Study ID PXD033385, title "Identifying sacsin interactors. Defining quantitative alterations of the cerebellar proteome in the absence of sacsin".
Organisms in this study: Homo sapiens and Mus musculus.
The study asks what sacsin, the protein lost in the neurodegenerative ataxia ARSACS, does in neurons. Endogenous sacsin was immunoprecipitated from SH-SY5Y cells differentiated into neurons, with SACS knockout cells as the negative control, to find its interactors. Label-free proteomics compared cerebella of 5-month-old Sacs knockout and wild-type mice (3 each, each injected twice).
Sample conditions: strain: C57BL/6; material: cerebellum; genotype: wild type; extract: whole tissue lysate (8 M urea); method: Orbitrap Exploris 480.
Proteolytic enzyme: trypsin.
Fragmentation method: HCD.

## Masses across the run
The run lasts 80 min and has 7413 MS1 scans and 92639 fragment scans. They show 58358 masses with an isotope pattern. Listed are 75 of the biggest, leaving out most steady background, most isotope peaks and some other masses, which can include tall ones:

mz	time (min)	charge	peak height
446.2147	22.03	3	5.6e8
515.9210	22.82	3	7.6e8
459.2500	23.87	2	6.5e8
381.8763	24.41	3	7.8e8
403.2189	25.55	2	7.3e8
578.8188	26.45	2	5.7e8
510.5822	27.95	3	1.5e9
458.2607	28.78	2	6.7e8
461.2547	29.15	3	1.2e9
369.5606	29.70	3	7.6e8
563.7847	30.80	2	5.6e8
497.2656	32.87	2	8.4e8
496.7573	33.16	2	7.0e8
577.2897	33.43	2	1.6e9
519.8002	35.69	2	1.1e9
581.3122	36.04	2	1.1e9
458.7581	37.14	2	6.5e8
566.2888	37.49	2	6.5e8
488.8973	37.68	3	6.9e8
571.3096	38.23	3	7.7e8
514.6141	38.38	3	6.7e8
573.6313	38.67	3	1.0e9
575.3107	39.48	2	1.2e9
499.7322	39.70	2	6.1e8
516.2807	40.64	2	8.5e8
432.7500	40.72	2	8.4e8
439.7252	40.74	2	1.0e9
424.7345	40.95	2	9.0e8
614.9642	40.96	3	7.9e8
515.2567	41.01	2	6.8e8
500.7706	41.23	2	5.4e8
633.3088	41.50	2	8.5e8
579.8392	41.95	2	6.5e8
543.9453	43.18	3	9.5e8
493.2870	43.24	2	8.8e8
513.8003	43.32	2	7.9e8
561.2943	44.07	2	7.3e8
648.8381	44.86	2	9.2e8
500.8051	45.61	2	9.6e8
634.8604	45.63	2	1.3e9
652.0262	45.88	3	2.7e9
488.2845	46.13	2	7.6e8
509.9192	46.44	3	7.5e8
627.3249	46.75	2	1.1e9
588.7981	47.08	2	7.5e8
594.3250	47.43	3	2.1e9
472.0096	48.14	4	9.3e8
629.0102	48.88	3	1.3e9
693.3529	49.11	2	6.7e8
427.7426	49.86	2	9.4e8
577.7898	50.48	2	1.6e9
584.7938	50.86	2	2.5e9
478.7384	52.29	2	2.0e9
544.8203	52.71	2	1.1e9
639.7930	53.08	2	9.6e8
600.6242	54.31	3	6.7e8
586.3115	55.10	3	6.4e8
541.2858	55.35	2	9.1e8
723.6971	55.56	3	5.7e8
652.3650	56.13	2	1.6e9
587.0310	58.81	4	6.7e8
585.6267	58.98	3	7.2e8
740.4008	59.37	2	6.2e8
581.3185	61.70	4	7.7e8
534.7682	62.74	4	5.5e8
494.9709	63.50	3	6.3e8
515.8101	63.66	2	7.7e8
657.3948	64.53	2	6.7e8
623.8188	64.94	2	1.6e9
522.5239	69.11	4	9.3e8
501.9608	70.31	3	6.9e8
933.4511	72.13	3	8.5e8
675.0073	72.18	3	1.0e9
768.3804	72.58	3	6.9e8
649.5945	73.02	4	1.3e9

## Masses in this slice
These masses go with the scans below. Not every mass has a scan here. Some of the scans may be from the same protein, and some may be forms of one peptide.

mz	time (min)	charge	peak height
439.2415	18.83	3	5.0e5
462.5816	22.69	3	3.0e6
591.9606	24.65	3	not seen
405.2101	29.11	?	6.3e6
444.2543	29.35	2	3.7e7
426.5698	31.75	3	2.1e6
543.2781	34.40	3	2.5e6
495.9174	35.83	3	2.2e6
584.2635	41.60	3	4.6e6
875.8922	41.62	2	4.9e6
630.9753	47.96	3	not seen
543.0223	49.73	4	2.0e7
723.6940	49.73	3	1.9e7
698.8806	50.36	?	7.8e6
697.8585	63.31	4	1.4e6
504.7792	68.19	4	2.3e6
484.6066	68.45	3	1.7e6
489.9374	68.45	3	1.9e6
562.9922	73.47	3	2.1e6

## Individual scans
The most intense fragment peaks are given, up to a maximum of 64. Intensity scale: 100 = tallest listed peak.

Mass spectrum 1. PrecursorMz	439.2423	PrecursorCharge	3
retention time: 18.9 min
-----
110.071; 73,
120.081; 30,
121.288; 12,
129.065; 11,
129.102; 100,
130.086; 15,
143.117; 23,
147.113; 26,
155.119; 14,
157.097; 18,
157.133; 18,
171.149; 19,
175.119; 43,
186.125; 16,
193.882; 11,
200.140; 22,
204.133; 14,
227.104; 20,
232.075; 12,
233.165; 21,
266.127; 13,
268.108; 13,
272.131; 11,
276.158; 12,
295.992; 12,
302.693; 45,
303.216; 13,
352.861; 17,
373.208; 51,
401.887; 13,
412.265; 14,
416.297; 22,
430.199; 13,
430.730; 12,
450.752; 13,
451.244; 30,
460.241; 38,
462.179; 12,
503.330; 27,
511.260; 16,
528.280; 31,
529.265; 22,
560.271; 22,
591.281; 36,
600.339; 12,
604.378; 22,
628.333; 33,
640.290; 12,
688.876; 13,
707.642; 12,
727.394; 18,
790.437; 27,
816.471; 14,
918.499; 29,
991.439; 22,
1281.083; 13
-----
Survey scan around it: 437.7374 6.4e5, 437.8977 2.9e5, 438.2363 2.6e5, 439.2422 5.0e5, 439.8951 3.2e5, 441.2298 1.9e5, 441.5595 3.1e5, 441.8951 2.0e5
Peak identities: y1 175.119, y2 303.216, y3 416.297, y4 503.330, y5 604.378, y5^2 302.693, y7 790.437, y8 918.499, y9^2 528.280, y3-NH3^2 200.140, y8-H2O^2 450.752, y8-NH3^2 451.244, a2 233.165, immonium H 110.071, immonium F 120.081
Ranked matches:
- IFHQADTSLKR (confidence 99%)
Protein: Long-chain-fatty-acid--CoA ligase 6 (Acsl6, Q91WC3)

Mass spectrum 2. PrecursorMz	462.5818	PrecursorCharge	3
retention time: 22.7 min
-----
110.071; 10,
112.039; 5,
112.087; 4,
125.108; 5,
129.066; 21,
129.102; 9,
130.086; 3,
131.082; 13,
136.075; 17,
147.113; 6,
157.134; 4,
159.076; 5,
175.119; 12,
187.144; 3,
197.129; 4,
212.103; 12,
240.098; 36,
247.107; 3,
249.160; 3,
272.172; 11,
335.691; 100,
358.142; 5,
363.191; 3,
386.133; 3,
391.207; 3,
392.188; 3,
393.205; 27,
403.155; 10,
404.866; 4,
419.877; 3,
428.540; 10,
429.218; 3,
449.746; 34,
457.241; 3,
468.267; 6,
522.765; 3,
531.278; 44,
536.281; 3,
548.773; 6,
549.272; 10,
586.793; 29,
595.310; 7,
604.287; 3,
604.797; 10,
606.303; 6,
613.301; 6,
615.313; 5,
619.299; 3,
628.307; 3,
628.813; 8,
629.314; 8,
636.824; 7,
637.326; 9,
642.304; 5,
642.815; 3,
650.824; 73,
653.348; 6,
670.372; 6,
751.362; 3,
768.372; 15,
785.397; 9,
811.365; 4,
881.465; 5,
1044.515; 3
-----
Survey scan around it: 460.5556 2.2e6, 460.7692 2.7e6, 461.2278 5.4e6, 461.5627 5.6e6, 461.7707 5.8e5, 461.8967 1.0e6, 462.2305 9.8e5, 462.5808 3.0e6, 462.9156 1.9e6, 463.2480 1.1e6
Peak identities: y1 175.119, y2 272.172, y6 670.372, y6^2 335.691, y7 785.397, y7^2 393.205, y8^2 449.746, y9^2 531.278, y10^2 595.310, y11^2 636.824, b2 197.129, y4-NH3 468.267, y6-NH3 653.348, y7-NH3 768.372, y8-NH3 881.465, y9-NH3 1044.515, y9-NH3^2 522.765, y10-NH3^2 586.793, y11-NH3^2 628.307, b10-NH3^2 549.272, int T[Dehydrated]Q 212.103, immonium R-NH3 112.087, immonium Y 136.075, y11^2 M+1 637.326
Ranked matches:
- LT[Dehydrated]QYIDGQGRPR (confidence 90%)
Protein: Calcium/calmodulin-dependent protein kinase type II subunit beta (Camk2b, P28652) (or a close relative)

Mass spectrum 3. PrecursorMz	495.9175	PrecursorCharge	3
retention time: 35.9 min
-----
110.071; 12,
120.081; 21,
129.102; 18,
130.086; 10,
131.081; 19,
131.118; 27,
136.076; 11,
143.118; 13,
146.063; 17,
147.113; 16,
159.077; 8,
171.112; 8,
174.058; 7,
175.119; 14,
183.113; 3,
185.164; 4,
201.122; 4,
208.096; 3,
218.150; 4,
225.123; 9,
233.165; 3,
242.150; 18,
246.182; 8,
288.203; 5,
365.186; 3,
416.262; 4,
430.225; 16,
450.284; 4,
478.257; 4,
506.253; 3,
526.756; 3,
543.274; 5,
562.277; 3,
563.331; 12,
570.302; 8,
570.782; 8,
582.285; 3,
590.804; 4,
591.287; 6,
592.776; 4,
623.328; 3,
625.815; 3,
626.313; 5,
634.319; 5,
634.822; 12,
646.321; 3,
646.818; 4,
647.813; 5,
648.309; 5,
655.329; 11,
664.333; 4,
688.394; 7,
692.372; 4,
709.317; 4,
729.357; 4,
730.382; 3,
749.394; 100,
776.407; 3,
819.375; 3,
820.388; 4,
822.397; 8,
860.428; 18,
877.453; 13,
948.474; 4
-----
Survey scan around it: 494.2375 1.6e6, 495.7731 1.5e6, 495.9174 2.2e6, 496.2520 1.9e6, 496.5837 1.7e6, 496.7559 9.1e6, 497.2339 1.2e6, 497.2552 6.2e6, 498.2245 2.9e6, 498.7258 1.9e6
Peak identities: y1 147.113, y2 246.182, y6 634.319, y9 948.474, y10^2 543.274, y12^2 664.333, b2 159.077, y1-H2O 129.102, y1-NH3 130.086, y12-H2O^2 655.329, a2 131.081, immonium H 110.071
Ranked matches:
- SALEHSVQCAVDVK (confidence 85%)
Protein: Catalase (Cat, P24270)

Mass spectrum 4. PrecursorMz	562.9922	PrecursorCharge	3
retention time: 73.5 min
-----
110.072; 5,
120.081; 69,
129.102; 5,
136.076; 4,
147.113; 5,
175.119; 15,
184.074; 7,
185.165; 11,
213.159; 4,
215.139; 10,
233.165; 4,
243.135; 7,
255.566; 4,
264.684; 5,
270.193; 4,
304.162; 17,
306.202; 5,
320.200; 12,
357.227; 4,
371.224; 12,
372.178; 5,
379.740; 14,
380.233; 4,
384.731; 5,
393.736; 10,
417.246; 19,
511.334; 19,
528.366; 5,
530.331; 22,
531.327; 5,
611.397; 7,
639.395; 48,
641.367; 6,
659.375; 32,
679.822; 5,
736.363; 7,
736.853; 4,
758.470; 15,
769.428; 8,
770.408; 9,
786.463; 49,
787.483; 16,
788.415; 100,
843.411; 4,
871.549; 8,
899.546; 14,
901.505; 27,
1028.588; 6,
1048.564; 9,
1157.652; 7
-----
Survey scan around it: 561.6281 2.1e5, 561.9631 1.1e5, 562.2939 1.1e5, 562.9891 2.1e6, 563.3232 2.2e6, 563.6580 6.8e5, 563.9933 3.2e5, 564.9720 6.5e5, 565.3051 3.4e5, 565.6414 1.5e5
Peak identities: y1 175.119, y2 304.162, y3 417.246, y4 530.331, y5 659.375, y6 788.415, y7 901.505, y8 1048.564, b2 270.193, b4 511.334, b5 639.395, b5^2 320.200, b6 786.463, b6^2 393.736, b7 899.546, b8 1028.588, y5-H2O 641.367, y6-H2O 770.408, b6-NH3 769.428, b6-H2O^2 384.731, a5 611.397, a6 758.470, a7 871.549, int IE-CO 215.139, int IE 243.135, int IEE 372.178, immonium F 120.081
Ranked matches:
- LRLQQFIEELLER (confidence 90%)
Protein: F-box only protein 41 (Fbxo41, Q6NS60)

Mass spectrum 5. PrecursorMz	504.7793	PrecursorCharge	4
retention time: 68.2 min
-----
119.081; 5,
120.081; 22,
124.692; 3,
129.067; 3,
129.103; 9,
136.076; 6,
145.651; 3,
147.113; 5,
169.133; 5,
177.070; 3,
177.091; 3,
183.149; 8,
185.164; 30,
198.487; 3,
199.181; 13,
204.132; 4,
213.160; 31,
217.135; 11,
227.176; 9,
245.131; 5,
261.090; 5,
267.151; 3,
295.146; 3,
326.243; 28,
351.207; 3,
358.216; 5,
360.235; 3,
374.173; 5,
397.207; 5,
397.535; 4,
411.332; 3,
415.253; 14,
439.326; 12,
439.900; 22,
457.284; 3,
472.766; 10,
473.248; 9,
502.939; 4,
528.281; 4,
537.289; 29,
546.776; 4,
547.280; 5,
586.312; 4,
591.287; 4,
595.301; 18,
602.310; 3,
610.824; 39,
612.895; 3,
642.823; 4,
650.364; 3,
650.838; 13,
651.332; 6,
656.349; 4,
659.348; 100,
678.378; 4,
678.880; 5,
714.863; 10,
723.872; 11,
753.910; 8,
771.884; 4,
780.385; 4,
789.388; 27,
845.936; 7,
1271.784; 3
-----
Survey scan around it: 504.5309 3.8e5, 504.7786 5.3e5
Peak identities: y1 147.113, y2 204.132, y3 360.235, y7^2 415.253, y8^2 472.766, y9^2 537.289, y10^2 610.824, y11^2 659.348, y11^3 439.900, y12^2 723.872, y13^2 789.388, y14^2 845.936, b2 213.160, b3 326.243, b4 439.326, y1-H2O 129.103, y9-H2O^2 528.281, y10-NH3^2 602.310, y11-NH3^2 650.838, y12-H2O^2 714.863, y13-H2O^2 780.385, a2 185.164, a4 411.332, int IL-CO 199.181, int LM-CO 217.135, int IL 227.176, int LM 245.131, int ME 261.090, int ILM 358.216, int LME 374.173, int VILM 457.284, immonium F 120.081
Ranked matches:
- LVILMEPFEDALRERGK (confidence 99%)
Protein: Long-chain-fatty-acid--CoA ligase 6 (Acsl6, Q91WC3)

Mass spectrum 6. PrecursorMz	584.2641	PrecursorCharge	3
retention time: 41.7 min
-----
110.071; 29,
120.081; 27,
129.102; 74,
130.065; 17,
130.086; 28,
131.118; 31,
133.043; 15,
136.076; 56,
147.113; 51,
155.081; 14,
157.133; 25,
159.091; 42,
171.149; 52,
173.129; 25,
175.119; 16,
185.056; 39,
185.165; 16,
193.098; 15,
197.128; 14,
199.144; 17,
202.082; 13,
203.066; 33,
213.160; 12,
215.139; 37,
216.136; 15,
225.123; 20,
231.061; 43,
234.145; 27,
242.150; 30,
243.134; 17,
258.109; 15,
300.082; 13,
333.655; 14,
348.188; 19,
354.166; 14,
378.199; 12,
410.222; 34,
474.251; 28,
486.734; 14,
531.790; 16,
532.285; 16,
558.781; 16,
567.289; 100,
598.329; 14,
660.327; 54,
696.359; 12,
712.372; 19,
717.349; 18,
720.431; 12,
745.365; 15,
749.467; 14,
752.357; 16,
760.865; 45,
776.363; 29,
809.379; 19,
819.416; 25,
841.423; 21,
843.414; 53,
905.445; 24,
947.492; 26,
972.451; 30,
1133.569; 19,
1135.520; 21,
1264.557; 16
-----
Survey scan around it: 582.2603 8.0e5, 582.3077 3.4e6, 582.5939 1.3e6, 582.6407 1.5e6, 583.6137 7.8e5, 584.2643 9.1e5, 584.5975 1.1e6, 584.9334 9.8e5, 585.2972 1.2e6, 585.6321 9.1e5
Peak identities: y1 147.113, y2 234.145, y4 378.199, y8^2 410.222, y9 947.492, y9^2 474.251, y10 1133.569, y10^2 567.289, y11^2 660.327, y12^2 717.349, y13^2 760.865, b2 231.061, y1-H2O 129.102, y1-NH3 130.086, y2-H2O 216.136, y10-NH3^2 558.781, y13-NH3^2 752.357, y14-H2O^2 809.379, b3-H2O 300.082, a2 203.066, int SN 202.082, immonium W 159.091
Ranked matches:
- DDSNWWQGRVEGSSK (confidence 99%)
Protein: 55 kDa erythrocyte membrane protein (Mpp1, P70290)

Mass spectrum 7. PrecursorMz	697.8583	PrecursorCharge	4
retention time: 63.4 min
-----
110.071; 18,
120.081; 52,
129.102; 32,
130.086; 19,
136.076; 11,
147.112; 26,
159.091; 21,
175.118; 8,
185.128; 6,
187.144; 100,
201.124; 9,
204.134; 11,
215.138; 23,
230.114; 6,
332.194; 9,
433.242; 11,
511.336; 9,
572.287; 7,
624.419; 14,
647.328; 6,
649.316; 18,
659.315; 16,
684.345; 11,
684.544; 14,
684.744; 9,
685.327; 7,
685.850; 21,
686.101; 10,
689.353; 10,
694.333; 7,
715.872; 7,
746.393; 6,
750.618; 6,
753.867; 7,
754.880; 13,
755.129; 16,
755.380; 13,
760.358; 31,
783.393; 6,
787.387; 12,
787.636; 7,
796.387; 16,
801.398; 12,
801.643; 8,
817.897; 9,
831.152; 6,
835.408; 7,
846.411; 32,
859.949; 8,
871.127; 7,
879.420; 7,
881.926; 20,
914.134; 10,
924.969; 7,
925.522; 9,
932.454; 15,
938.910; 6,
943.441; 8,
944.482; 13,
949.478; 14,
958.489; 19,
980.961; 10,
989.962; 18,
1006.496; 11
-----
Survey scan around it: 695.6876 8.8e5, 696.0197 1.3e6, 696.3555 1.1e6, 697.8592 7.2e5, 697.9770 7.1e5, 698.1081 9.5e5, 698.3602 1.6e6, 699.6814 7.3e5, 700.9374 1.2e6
Peak identities: y1 175.118, y4 572.287, y5 659.315, y6 760.358, y11^2 689.353, y12^2 753.867, y13^2 817.897, y14^2 846.411, y15^2 881.926, y16^2 932.454, y17^2 989.962, b4 511.336, b5 624.419, b7 925.522, b16^2 958.489, y8-NH3 943.441, y17-H2O^2 980.961, b16-H2O^2 949.478, int TAG 230.114, immonium F 120.081, immonium Y 136.076, immonium W 159.091
Ranked matches:
- IRLQIWDTAGQERFNSITSAYYR (confidence 99%)
Protein: Ras-related protein Rab-12 (Rab12, P35283)

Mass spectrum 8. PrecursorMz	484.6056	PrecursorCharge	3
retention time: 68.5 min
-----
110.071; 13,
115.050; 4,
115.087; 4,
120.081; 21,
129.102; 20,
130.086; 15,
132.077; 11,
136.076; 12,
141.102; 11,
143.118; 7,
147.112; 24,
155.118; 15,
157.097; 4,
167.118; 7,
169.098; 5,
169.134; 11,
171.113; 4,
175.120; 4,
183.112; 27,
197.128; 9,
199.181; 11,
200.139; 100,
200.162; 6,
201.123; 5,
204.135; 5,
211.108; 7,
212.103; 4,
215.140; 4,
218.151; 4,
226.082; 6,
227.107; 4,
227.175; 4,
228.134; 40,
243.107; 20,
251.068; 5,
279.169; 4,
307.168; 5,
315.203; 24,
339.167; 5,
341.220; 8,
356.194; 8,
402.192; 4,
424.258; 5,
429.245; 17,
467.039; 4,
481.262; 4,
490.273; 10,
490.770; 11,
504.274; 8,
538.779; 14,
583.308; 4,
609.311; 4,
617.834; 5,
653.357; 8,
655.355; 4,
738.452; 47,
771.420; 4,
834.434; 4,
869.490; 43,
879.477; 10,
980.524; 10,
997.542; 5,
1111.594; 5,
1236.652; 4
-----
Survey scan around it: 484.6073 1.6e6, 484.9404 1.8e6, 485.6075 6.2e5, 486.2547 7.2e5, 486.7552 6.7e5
Peak identities: y1 147.112, y2 218.151, y3 315.203, y4 429.245, y7 738.452, y8 869.490, y9 997.542, y10 1111.594, b2 228.134, b3 341.220, y1-H2O 129.102, y1-NH3 130.086, y2-NH3 201.123, y9-NH3 980.524, y9-H2O^2 490.273, y9-NH3^2 490.770, b2-NH3 211.108, a2 200.139, int PA-CO 141.102, int PA 169.098, int LT[Dehydrated]-CO 169.134, int LT[Dehydrated] 197.128, int LI-CO 199.181, int NP 212.103, int LI 227.175, int NQ 243.107, int INQ 356.194, int LT[Dehydrated]IN 424.258
Ranked matches:
- NLINQMLT[Dehydrated]INPAK (confidence 85%)
Protein: Calcium/calmodulin-dependent protein kinase type II subunit beta (Camk2b, P28652) (or a close relative)

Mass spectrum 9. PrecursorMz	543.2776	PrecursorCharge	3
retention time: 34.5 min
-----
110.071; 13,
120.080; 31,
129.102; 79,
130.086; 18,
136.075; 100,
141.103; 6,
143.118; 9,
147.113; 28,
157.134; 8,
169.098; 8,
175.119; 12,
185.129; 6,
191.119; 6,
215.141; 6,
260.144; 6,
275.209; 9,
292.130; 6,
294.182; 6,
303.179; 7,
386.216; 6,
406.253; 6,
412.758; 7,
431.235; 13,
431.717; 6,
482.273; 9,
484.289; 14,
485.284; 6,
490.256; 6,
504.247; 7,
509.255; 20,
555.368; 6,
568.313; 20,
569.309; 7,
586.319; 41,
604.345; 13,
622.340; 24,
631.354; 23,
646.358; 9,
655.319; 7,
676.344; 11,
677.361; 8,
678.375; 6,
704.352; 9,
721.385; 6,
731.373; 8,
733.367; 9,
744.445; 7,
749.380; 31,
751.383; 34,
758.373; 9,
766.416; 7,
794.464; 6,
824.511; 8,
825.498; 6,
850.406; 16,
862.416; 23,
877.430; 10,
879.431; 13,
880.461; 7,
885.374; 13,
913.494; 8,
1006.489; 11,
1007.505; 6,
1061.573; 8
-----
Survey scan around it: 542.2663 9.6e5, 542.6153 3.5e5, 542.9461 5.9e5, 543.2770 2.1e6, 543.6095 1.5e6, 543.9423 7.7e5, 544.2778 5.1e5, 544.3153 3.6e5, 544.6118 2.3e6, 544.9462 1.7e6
Peak identities: y1 147.113, y2 275.209, y3 406.253, y4 509.255, y5 622.340, y6 751.383, y7 879.431, b6 586.319, b7 749.380, b8 877.430, b9 1006.489, y1-H2O 129.102, y1-NH3 130.086, y6-H2O 733.367, y7-NH3 862.416, y7-NH3^2 431.717, b2-NH3 169.098, b3-H2O^2 141.103, b6-H2O 568.313, b7-H2O 731.373, a7 721.385, int MK 260.144, int YQ 292.130, immonium Y 136.075
Ranked matches:
- KGIEGTYQELCMKK (confidence 99%)
Protein: Long-chain-fatty-acid--CoA ligase 6 (Acsl6, Q91WC3)

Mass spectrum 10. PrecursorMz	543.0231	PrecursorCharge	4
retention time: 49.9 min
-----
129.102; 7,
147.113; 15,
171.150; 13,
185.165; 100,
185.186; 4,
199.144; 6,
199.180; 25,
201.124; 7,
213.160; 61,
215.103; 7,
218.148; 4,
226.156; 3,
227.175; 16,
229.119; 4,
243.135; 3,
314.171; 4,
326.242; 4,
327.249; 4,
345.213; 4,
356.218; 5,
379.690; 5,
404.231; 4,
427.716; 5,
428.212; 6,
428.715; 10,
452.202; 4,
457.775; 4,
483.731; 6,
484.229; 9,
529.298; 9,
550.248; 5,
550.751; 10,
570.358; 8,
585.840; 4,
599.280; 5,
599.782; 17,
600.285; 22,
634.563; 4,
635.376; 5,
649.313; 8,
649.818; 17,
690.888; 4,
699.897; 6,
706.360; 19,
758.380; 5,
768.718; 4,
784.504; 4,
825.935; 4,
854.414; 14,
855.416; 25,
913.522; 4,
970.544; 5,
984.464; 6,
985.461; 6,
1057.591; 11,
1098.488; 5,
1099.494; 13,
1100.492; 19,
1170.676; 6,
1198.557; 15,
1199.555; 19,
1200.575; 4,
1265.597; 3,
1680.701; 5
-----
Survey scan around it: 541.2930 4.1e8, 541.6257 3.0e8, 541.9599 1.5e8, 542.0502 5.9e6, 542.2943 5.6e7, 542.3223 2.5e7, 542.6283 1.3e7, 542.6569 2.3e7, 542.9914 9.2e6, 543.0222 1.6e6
Peak identities: y1 147.113, y7 855.416, y7^2 428.212, y9 1100.492, y9^2 550.751, y10 1199.555, y10^2 600.285, y11^2 649.818, b2 243.135, y1-H2O 129.102, b8-NH3 854.414, b8-NH3^2 427.716
Ranked matches:
- ELVDKATNVVMNYSEIESK (confidence 90%)
Protein: a variant or close relative of Clathrin interactor 1 (Clint1, Q99KN9)
Further peaks fit a co-eluting peptide: LLEVLSGETLPKPTK [z=3] - b2 227.175, y3 345.213, b3 356.218, y5 570.358, y10 1057.591, y11 1170.676

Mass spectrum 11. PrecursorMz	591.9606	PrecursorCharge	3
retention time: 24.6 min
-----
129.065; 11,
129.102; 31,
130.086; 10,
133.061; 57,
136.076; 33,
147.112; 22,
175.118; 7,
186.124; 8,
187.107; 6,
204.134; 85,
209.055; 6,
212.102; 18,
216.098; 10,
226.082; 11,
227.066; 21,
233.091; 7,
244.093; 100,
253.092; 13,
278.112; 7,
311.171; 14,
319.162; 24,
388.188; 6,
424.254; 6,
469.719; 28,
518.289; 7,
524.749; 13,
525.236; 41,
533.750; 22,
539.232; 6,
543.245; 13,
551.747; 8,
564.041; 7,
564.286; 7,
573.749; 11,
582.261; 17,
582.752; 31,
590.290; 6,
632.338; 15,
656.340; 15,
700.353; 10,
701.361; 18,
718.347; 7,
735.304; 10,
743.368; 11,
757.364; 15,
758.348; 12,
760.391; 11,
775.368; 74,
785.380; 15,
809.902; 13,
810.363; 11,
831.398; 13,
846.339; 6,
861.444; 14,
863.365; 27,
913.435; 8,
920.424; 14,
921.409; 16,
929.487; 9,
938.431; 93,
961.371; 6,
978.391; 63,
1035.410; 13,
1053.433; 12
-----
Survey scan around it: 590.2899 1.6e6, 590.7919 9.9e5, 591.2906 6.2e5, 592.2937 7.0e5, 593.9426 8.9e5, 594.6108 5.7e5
Peak identities: y1 175.118, y4 518.289, y5 632.338, y6 760.391, y7 861.444, b4 543.245, b5 656.340, b6 785.380, b7 913.435, y3-H2O^2 186.124, y6-NH3 743.368, b4-H2O 525.236
Ranked matches:
- ERQELEQTQNELTR (confidence 90%)
Protein: Kinesin-like protein KIF3B (Kif3b, Q61771)

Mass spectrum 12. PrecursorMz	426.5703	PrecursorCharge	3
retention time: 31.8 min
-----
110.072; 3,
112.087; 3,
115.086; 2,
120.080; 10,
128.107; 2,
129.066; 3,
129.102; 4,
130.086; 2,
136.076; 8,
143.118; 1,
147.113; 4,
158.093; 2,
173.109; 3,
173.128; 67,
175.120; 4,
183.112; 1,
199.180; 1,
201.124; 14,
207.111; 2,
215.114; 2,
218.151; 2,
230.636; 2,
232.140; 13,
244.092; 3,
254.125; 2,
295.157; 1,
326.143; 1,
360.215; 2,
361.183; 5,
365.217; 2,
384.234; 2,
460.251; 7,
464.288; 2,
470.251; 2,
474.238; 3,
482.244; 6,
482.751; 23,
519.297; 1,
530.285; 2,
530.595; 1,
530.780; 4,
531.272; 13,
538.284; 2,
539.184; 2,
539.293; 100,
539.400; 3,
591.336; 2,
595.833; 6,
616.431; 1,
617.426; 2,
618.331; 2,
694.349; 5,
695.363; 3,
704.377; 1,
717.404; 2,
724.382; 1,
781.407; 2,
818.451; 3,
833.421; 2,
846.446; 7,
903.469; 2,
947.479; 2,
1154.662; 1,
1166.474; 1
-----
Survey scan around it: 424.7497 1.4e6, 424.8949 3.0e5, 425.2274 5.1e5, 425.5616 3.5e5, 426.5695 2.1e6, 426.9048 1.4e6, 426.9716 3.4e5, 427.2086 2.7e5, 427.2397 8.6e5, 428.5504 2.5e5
Peak identities: y1 175.120, y2 232.140, y3 361.183, y4 460.251, y6 694.349, y8^2 482.751, y9^2 539.293, y10^2 595.833, b2 201.124, b7 818.451, y1-NH3 158.093, y2-NH3 215.114, y7-NH3 833.421, y8-NH3^2 474.238, y9-H2O^2 530.285, y9-NH3^2 530.780, b2-H2O 183.112, a2 173.128, int LNR 384.234, immonium R-NH3 112.087, immonium Y 136.076
Ranked matches:
- SLLNRYAVEGR (confidence 99%)
Protein: Translocon-associated protein subunit beta (Ssr2, Q9CPW5)

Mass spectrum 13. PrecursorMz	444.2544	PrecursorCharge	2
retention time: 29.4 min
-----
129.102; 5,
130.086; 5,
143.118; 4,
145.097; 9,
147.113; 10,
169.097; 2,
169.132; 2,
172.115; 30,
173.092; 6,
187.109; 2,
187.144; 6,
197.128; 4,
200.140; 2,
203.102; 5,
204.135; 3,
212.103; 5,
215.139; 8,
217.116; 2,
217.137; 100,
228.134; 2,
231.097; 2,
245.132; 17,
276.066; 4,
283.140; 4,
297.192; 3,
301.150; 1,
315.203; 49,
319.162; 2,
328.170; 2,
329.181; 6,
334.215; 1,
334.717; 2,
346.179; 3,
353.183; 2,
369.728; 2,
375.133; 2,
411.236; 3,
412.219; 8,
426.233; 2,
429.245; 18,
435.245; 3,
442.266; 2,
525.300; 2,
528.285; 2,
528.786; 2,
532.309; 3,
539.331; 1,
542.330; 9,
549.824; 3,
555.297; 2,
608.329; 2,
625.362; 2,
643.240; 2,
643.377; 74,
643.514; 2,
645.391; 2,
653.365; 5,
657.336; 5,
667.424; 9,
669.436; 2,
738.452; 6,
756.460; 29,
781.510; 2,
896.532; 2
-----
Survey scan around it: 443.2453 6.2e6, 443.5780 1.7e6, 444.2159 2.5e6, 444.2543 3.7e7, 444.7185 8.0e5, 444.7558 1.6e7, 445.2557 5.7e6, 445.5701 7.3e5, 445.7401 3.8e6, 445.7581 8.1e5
Against scan 8, this peptide measures about 564.30 Da lighter. Recurring here: that scan's y1, y3 and y4.
Peak identities: y1 147.113, y3 315.203, y4 429.245, y5 542.330, y6 643.377, y7 756.460, b2 245.132, b3 346.179, y1-H2O 129.102, y1-NH3 130.086, y2-H2O 200.140, y3-H2O 297.192, y4-H2O 411.236, y4-NH3 412.219, y5-NH3 525.300, y6-H2O 625.362, y7-H2O 738.452, y7-H2O^2 369.728, b3-H2O 328.170, b5-H2O 555.297, a2 217.137, prec-H2O^2 435.245, int PA 169.097, int LT-CO 187.144, int LT-H2O 197.128, int NP 212.103, int LT 215.139, int IN 228.134, int NPA 283.140, int TIN 329.181, int TINP 426.233, int LTIN 442.266
Ranked matches:
- MLTINPAK (confidence 99%)
Protein: Calcium/calmodulin-dependent protein kinase type II subunit beta (Camk2b, P28652) (or a close relative)

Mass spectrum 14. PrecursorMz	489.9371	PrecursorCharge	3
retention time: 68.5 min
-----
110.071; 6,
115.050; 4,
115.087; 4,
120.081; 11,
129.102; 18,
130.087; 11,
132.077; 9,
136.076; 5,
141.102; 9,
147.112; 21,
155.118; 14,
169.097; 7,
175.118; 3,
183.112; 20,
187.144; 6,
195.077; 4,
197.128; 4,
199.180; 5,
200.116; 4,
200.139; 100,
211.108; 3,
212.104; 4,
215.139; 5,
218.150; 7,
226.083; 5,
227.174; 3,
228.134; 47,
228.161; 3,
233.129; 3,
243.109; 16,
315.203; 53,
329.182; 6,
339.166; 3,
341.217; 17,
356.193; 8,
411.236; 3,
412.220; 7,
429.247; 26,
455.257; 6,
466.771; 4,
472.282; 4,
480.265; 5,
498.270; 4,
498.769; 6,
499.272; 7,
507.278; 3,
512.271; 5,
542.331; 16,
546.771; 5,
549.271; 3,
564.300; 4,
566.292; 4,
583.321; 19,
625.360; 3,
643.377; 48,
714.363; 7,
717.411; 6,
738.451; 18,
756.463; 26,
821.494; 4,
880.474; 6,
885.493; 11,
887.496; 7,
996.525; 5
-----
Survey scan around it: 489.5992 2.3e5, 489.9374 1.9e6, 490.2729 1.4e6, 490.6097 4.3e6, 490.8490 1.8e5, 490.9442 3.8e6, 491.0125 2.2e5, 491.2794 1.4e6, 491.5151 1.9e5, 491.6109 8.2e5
Peak identities: y1 147.112, y2 218.150, y3 315.203, y4 429.247, y5 542.331, y6 625.360, y7 738.451, y8 885.493, y9^2 507.278, y10^2 564.300, b2 228.134, b3 341.217, b4 455.257, b5 583.321, y1-H2O 129.102, y1-NH3 130.087, y4-H2O 411.236, y4-NH3 412.220, y8-CH4SO 821.494, y9-NH3 996.525, y9-H2O^2 498.270, y9-NH3^2 498.769, b2-NH3 211.108, b5-NH3 566.292, a2 200.139, int PA-CO 141.102, int PA 169.097, int LT[Dehydrated] 197.128, int LI-CO 199.180, int NP 212.104, int LI 227.174, int NQ 243.109, int INQ 356.193, y9-NH3^2 M+1 499.272
Ranked matches:
- NLINQM[Oxidation]LT[Dehydrated]INPAK (confidence 25%)
Protein: Calcium/calmodulin-dependent protein kinase type II subunit beta (Camk2b, P28652) (or a close relative), if the peptide is right

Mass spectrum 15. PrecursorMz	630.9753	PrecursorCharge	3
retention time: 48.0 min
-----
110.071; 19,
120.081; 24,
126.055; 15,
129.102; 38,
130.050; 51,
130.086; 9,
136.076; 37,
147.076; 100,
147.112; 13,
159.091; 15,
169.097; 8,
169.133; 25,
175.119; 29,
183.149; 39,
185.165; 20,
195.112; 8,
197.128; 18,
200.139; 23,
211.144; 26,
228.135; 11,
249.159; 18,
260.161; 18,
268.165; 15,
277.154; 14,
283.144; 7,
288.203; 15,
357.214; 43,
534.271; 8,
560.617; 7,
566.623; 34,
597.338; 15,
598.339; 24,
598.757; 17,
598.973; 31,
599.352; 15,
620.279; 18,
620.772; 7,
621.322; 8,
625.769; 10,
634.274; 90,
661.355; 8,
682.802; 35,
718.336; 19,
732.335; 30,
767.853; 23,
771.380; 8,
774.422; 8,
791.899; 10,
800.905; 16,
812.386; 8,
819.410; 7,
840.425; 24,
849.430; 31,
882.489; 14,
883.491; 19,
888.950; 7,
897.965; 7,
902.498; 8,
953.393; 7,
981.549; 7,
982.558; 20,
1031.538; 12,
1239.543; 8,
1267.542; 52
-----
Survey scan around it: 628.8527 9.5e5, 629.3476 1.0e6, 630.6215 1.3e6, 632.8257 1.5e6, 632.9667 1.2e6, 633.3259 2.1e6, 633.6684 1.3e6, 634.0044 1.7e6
Peak identities: y1 147.076, y2 260.161, y3 357.214, b6 812.386, b10^2 598.757, b11 1267.542, b11^2 634.274, b12^2 682.802, b13^2 732.335, b14^2 767.853, y1-NH3 130.050, a11 1239.543, int AP 169.097, int PV-CO 169.133, int PL-CO 183.149, int PV 197.128, int PL 211.144, int APV 268.165, immonium H 110.071, immonium F 120.081, immonium W 159.091
Ranked matches:
- WQNVHFHCSGAPVAPLQ (confidence 99%)
Protein: Calcium/calmodulin-dependent protein kinase type II subunit beta (Camk2b, P28652)

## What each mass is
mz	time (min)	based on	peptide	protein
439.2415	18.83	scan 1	IFHQADTSLKR	Acsl6
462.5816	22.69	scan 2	LT[Dehydrated]QYIDGQGRPR	Camk2b (or a close relative)
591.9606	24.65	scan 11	ERQELEQTQNELTR	Kif3b
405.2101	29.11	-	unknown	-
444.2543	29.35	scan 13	MLTINPAK	Camk2b (or a close relative)
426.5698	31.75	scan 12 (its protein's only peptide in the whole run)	SLLNRYAVEGR	Ssr2 (rests on one peptide)
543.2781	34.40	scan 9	KGIEGTYQELCMKK	Acsl6
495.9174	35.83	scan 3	SALEHSVQCAVDVK	Cat
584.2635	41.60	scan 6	DDSNWWQGRVEGSSK	Mpp1
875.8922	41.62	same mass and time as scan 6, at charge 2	DDSNWWQGRVEGSSK	Mpp1
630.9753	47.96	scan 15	WQNVHFHCSGAPVAPLQ	Camk2b
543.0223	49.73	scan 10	ELVDKATNVVMNYSEIESK	a variant or close relative of Clint1
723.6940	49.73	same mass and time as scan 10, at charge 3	ELVDKATNVVMNYSEIESK	a variant or close relative of Clint1
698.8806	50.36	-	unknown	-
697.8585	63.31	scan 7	IRLQIWDTAGQERFNSITSAYYR	Rab12
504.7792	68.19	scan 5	LVILMEPFEDALRERGK	Acsl6
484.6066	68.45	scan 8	NLINQMLT[Dehydrated]INPAK	Camk2b (or a close relative)
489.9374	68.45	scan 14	NLINQM[Oxidation]LT[Dehydrated]INPAK (only a guess)	Camk2b (or a close relative), if the peptide is right
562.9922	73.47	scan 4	LRLQQFIEELLER	Fbxo41

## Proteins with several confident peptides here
- Scans 1, 5 and 9: 3 peptides of Long-chain-fatty-acid--CoA ligase 6 (Acsl6, Q91WC3). These scans cover residues 223-239, 377-387 and 615-628 of its 697 residues.
- Scans 2, 8, 13 and 15: 4 peptides of Calcium/calmodulin-dependent protein kinase type II subunit beta (Camk2b, P28652). These scans cover residues 247-259, 498-509 and 526-542 of its 542 residues. 3 of the peptides could also come from a close relative. Scan 14 may belong here too.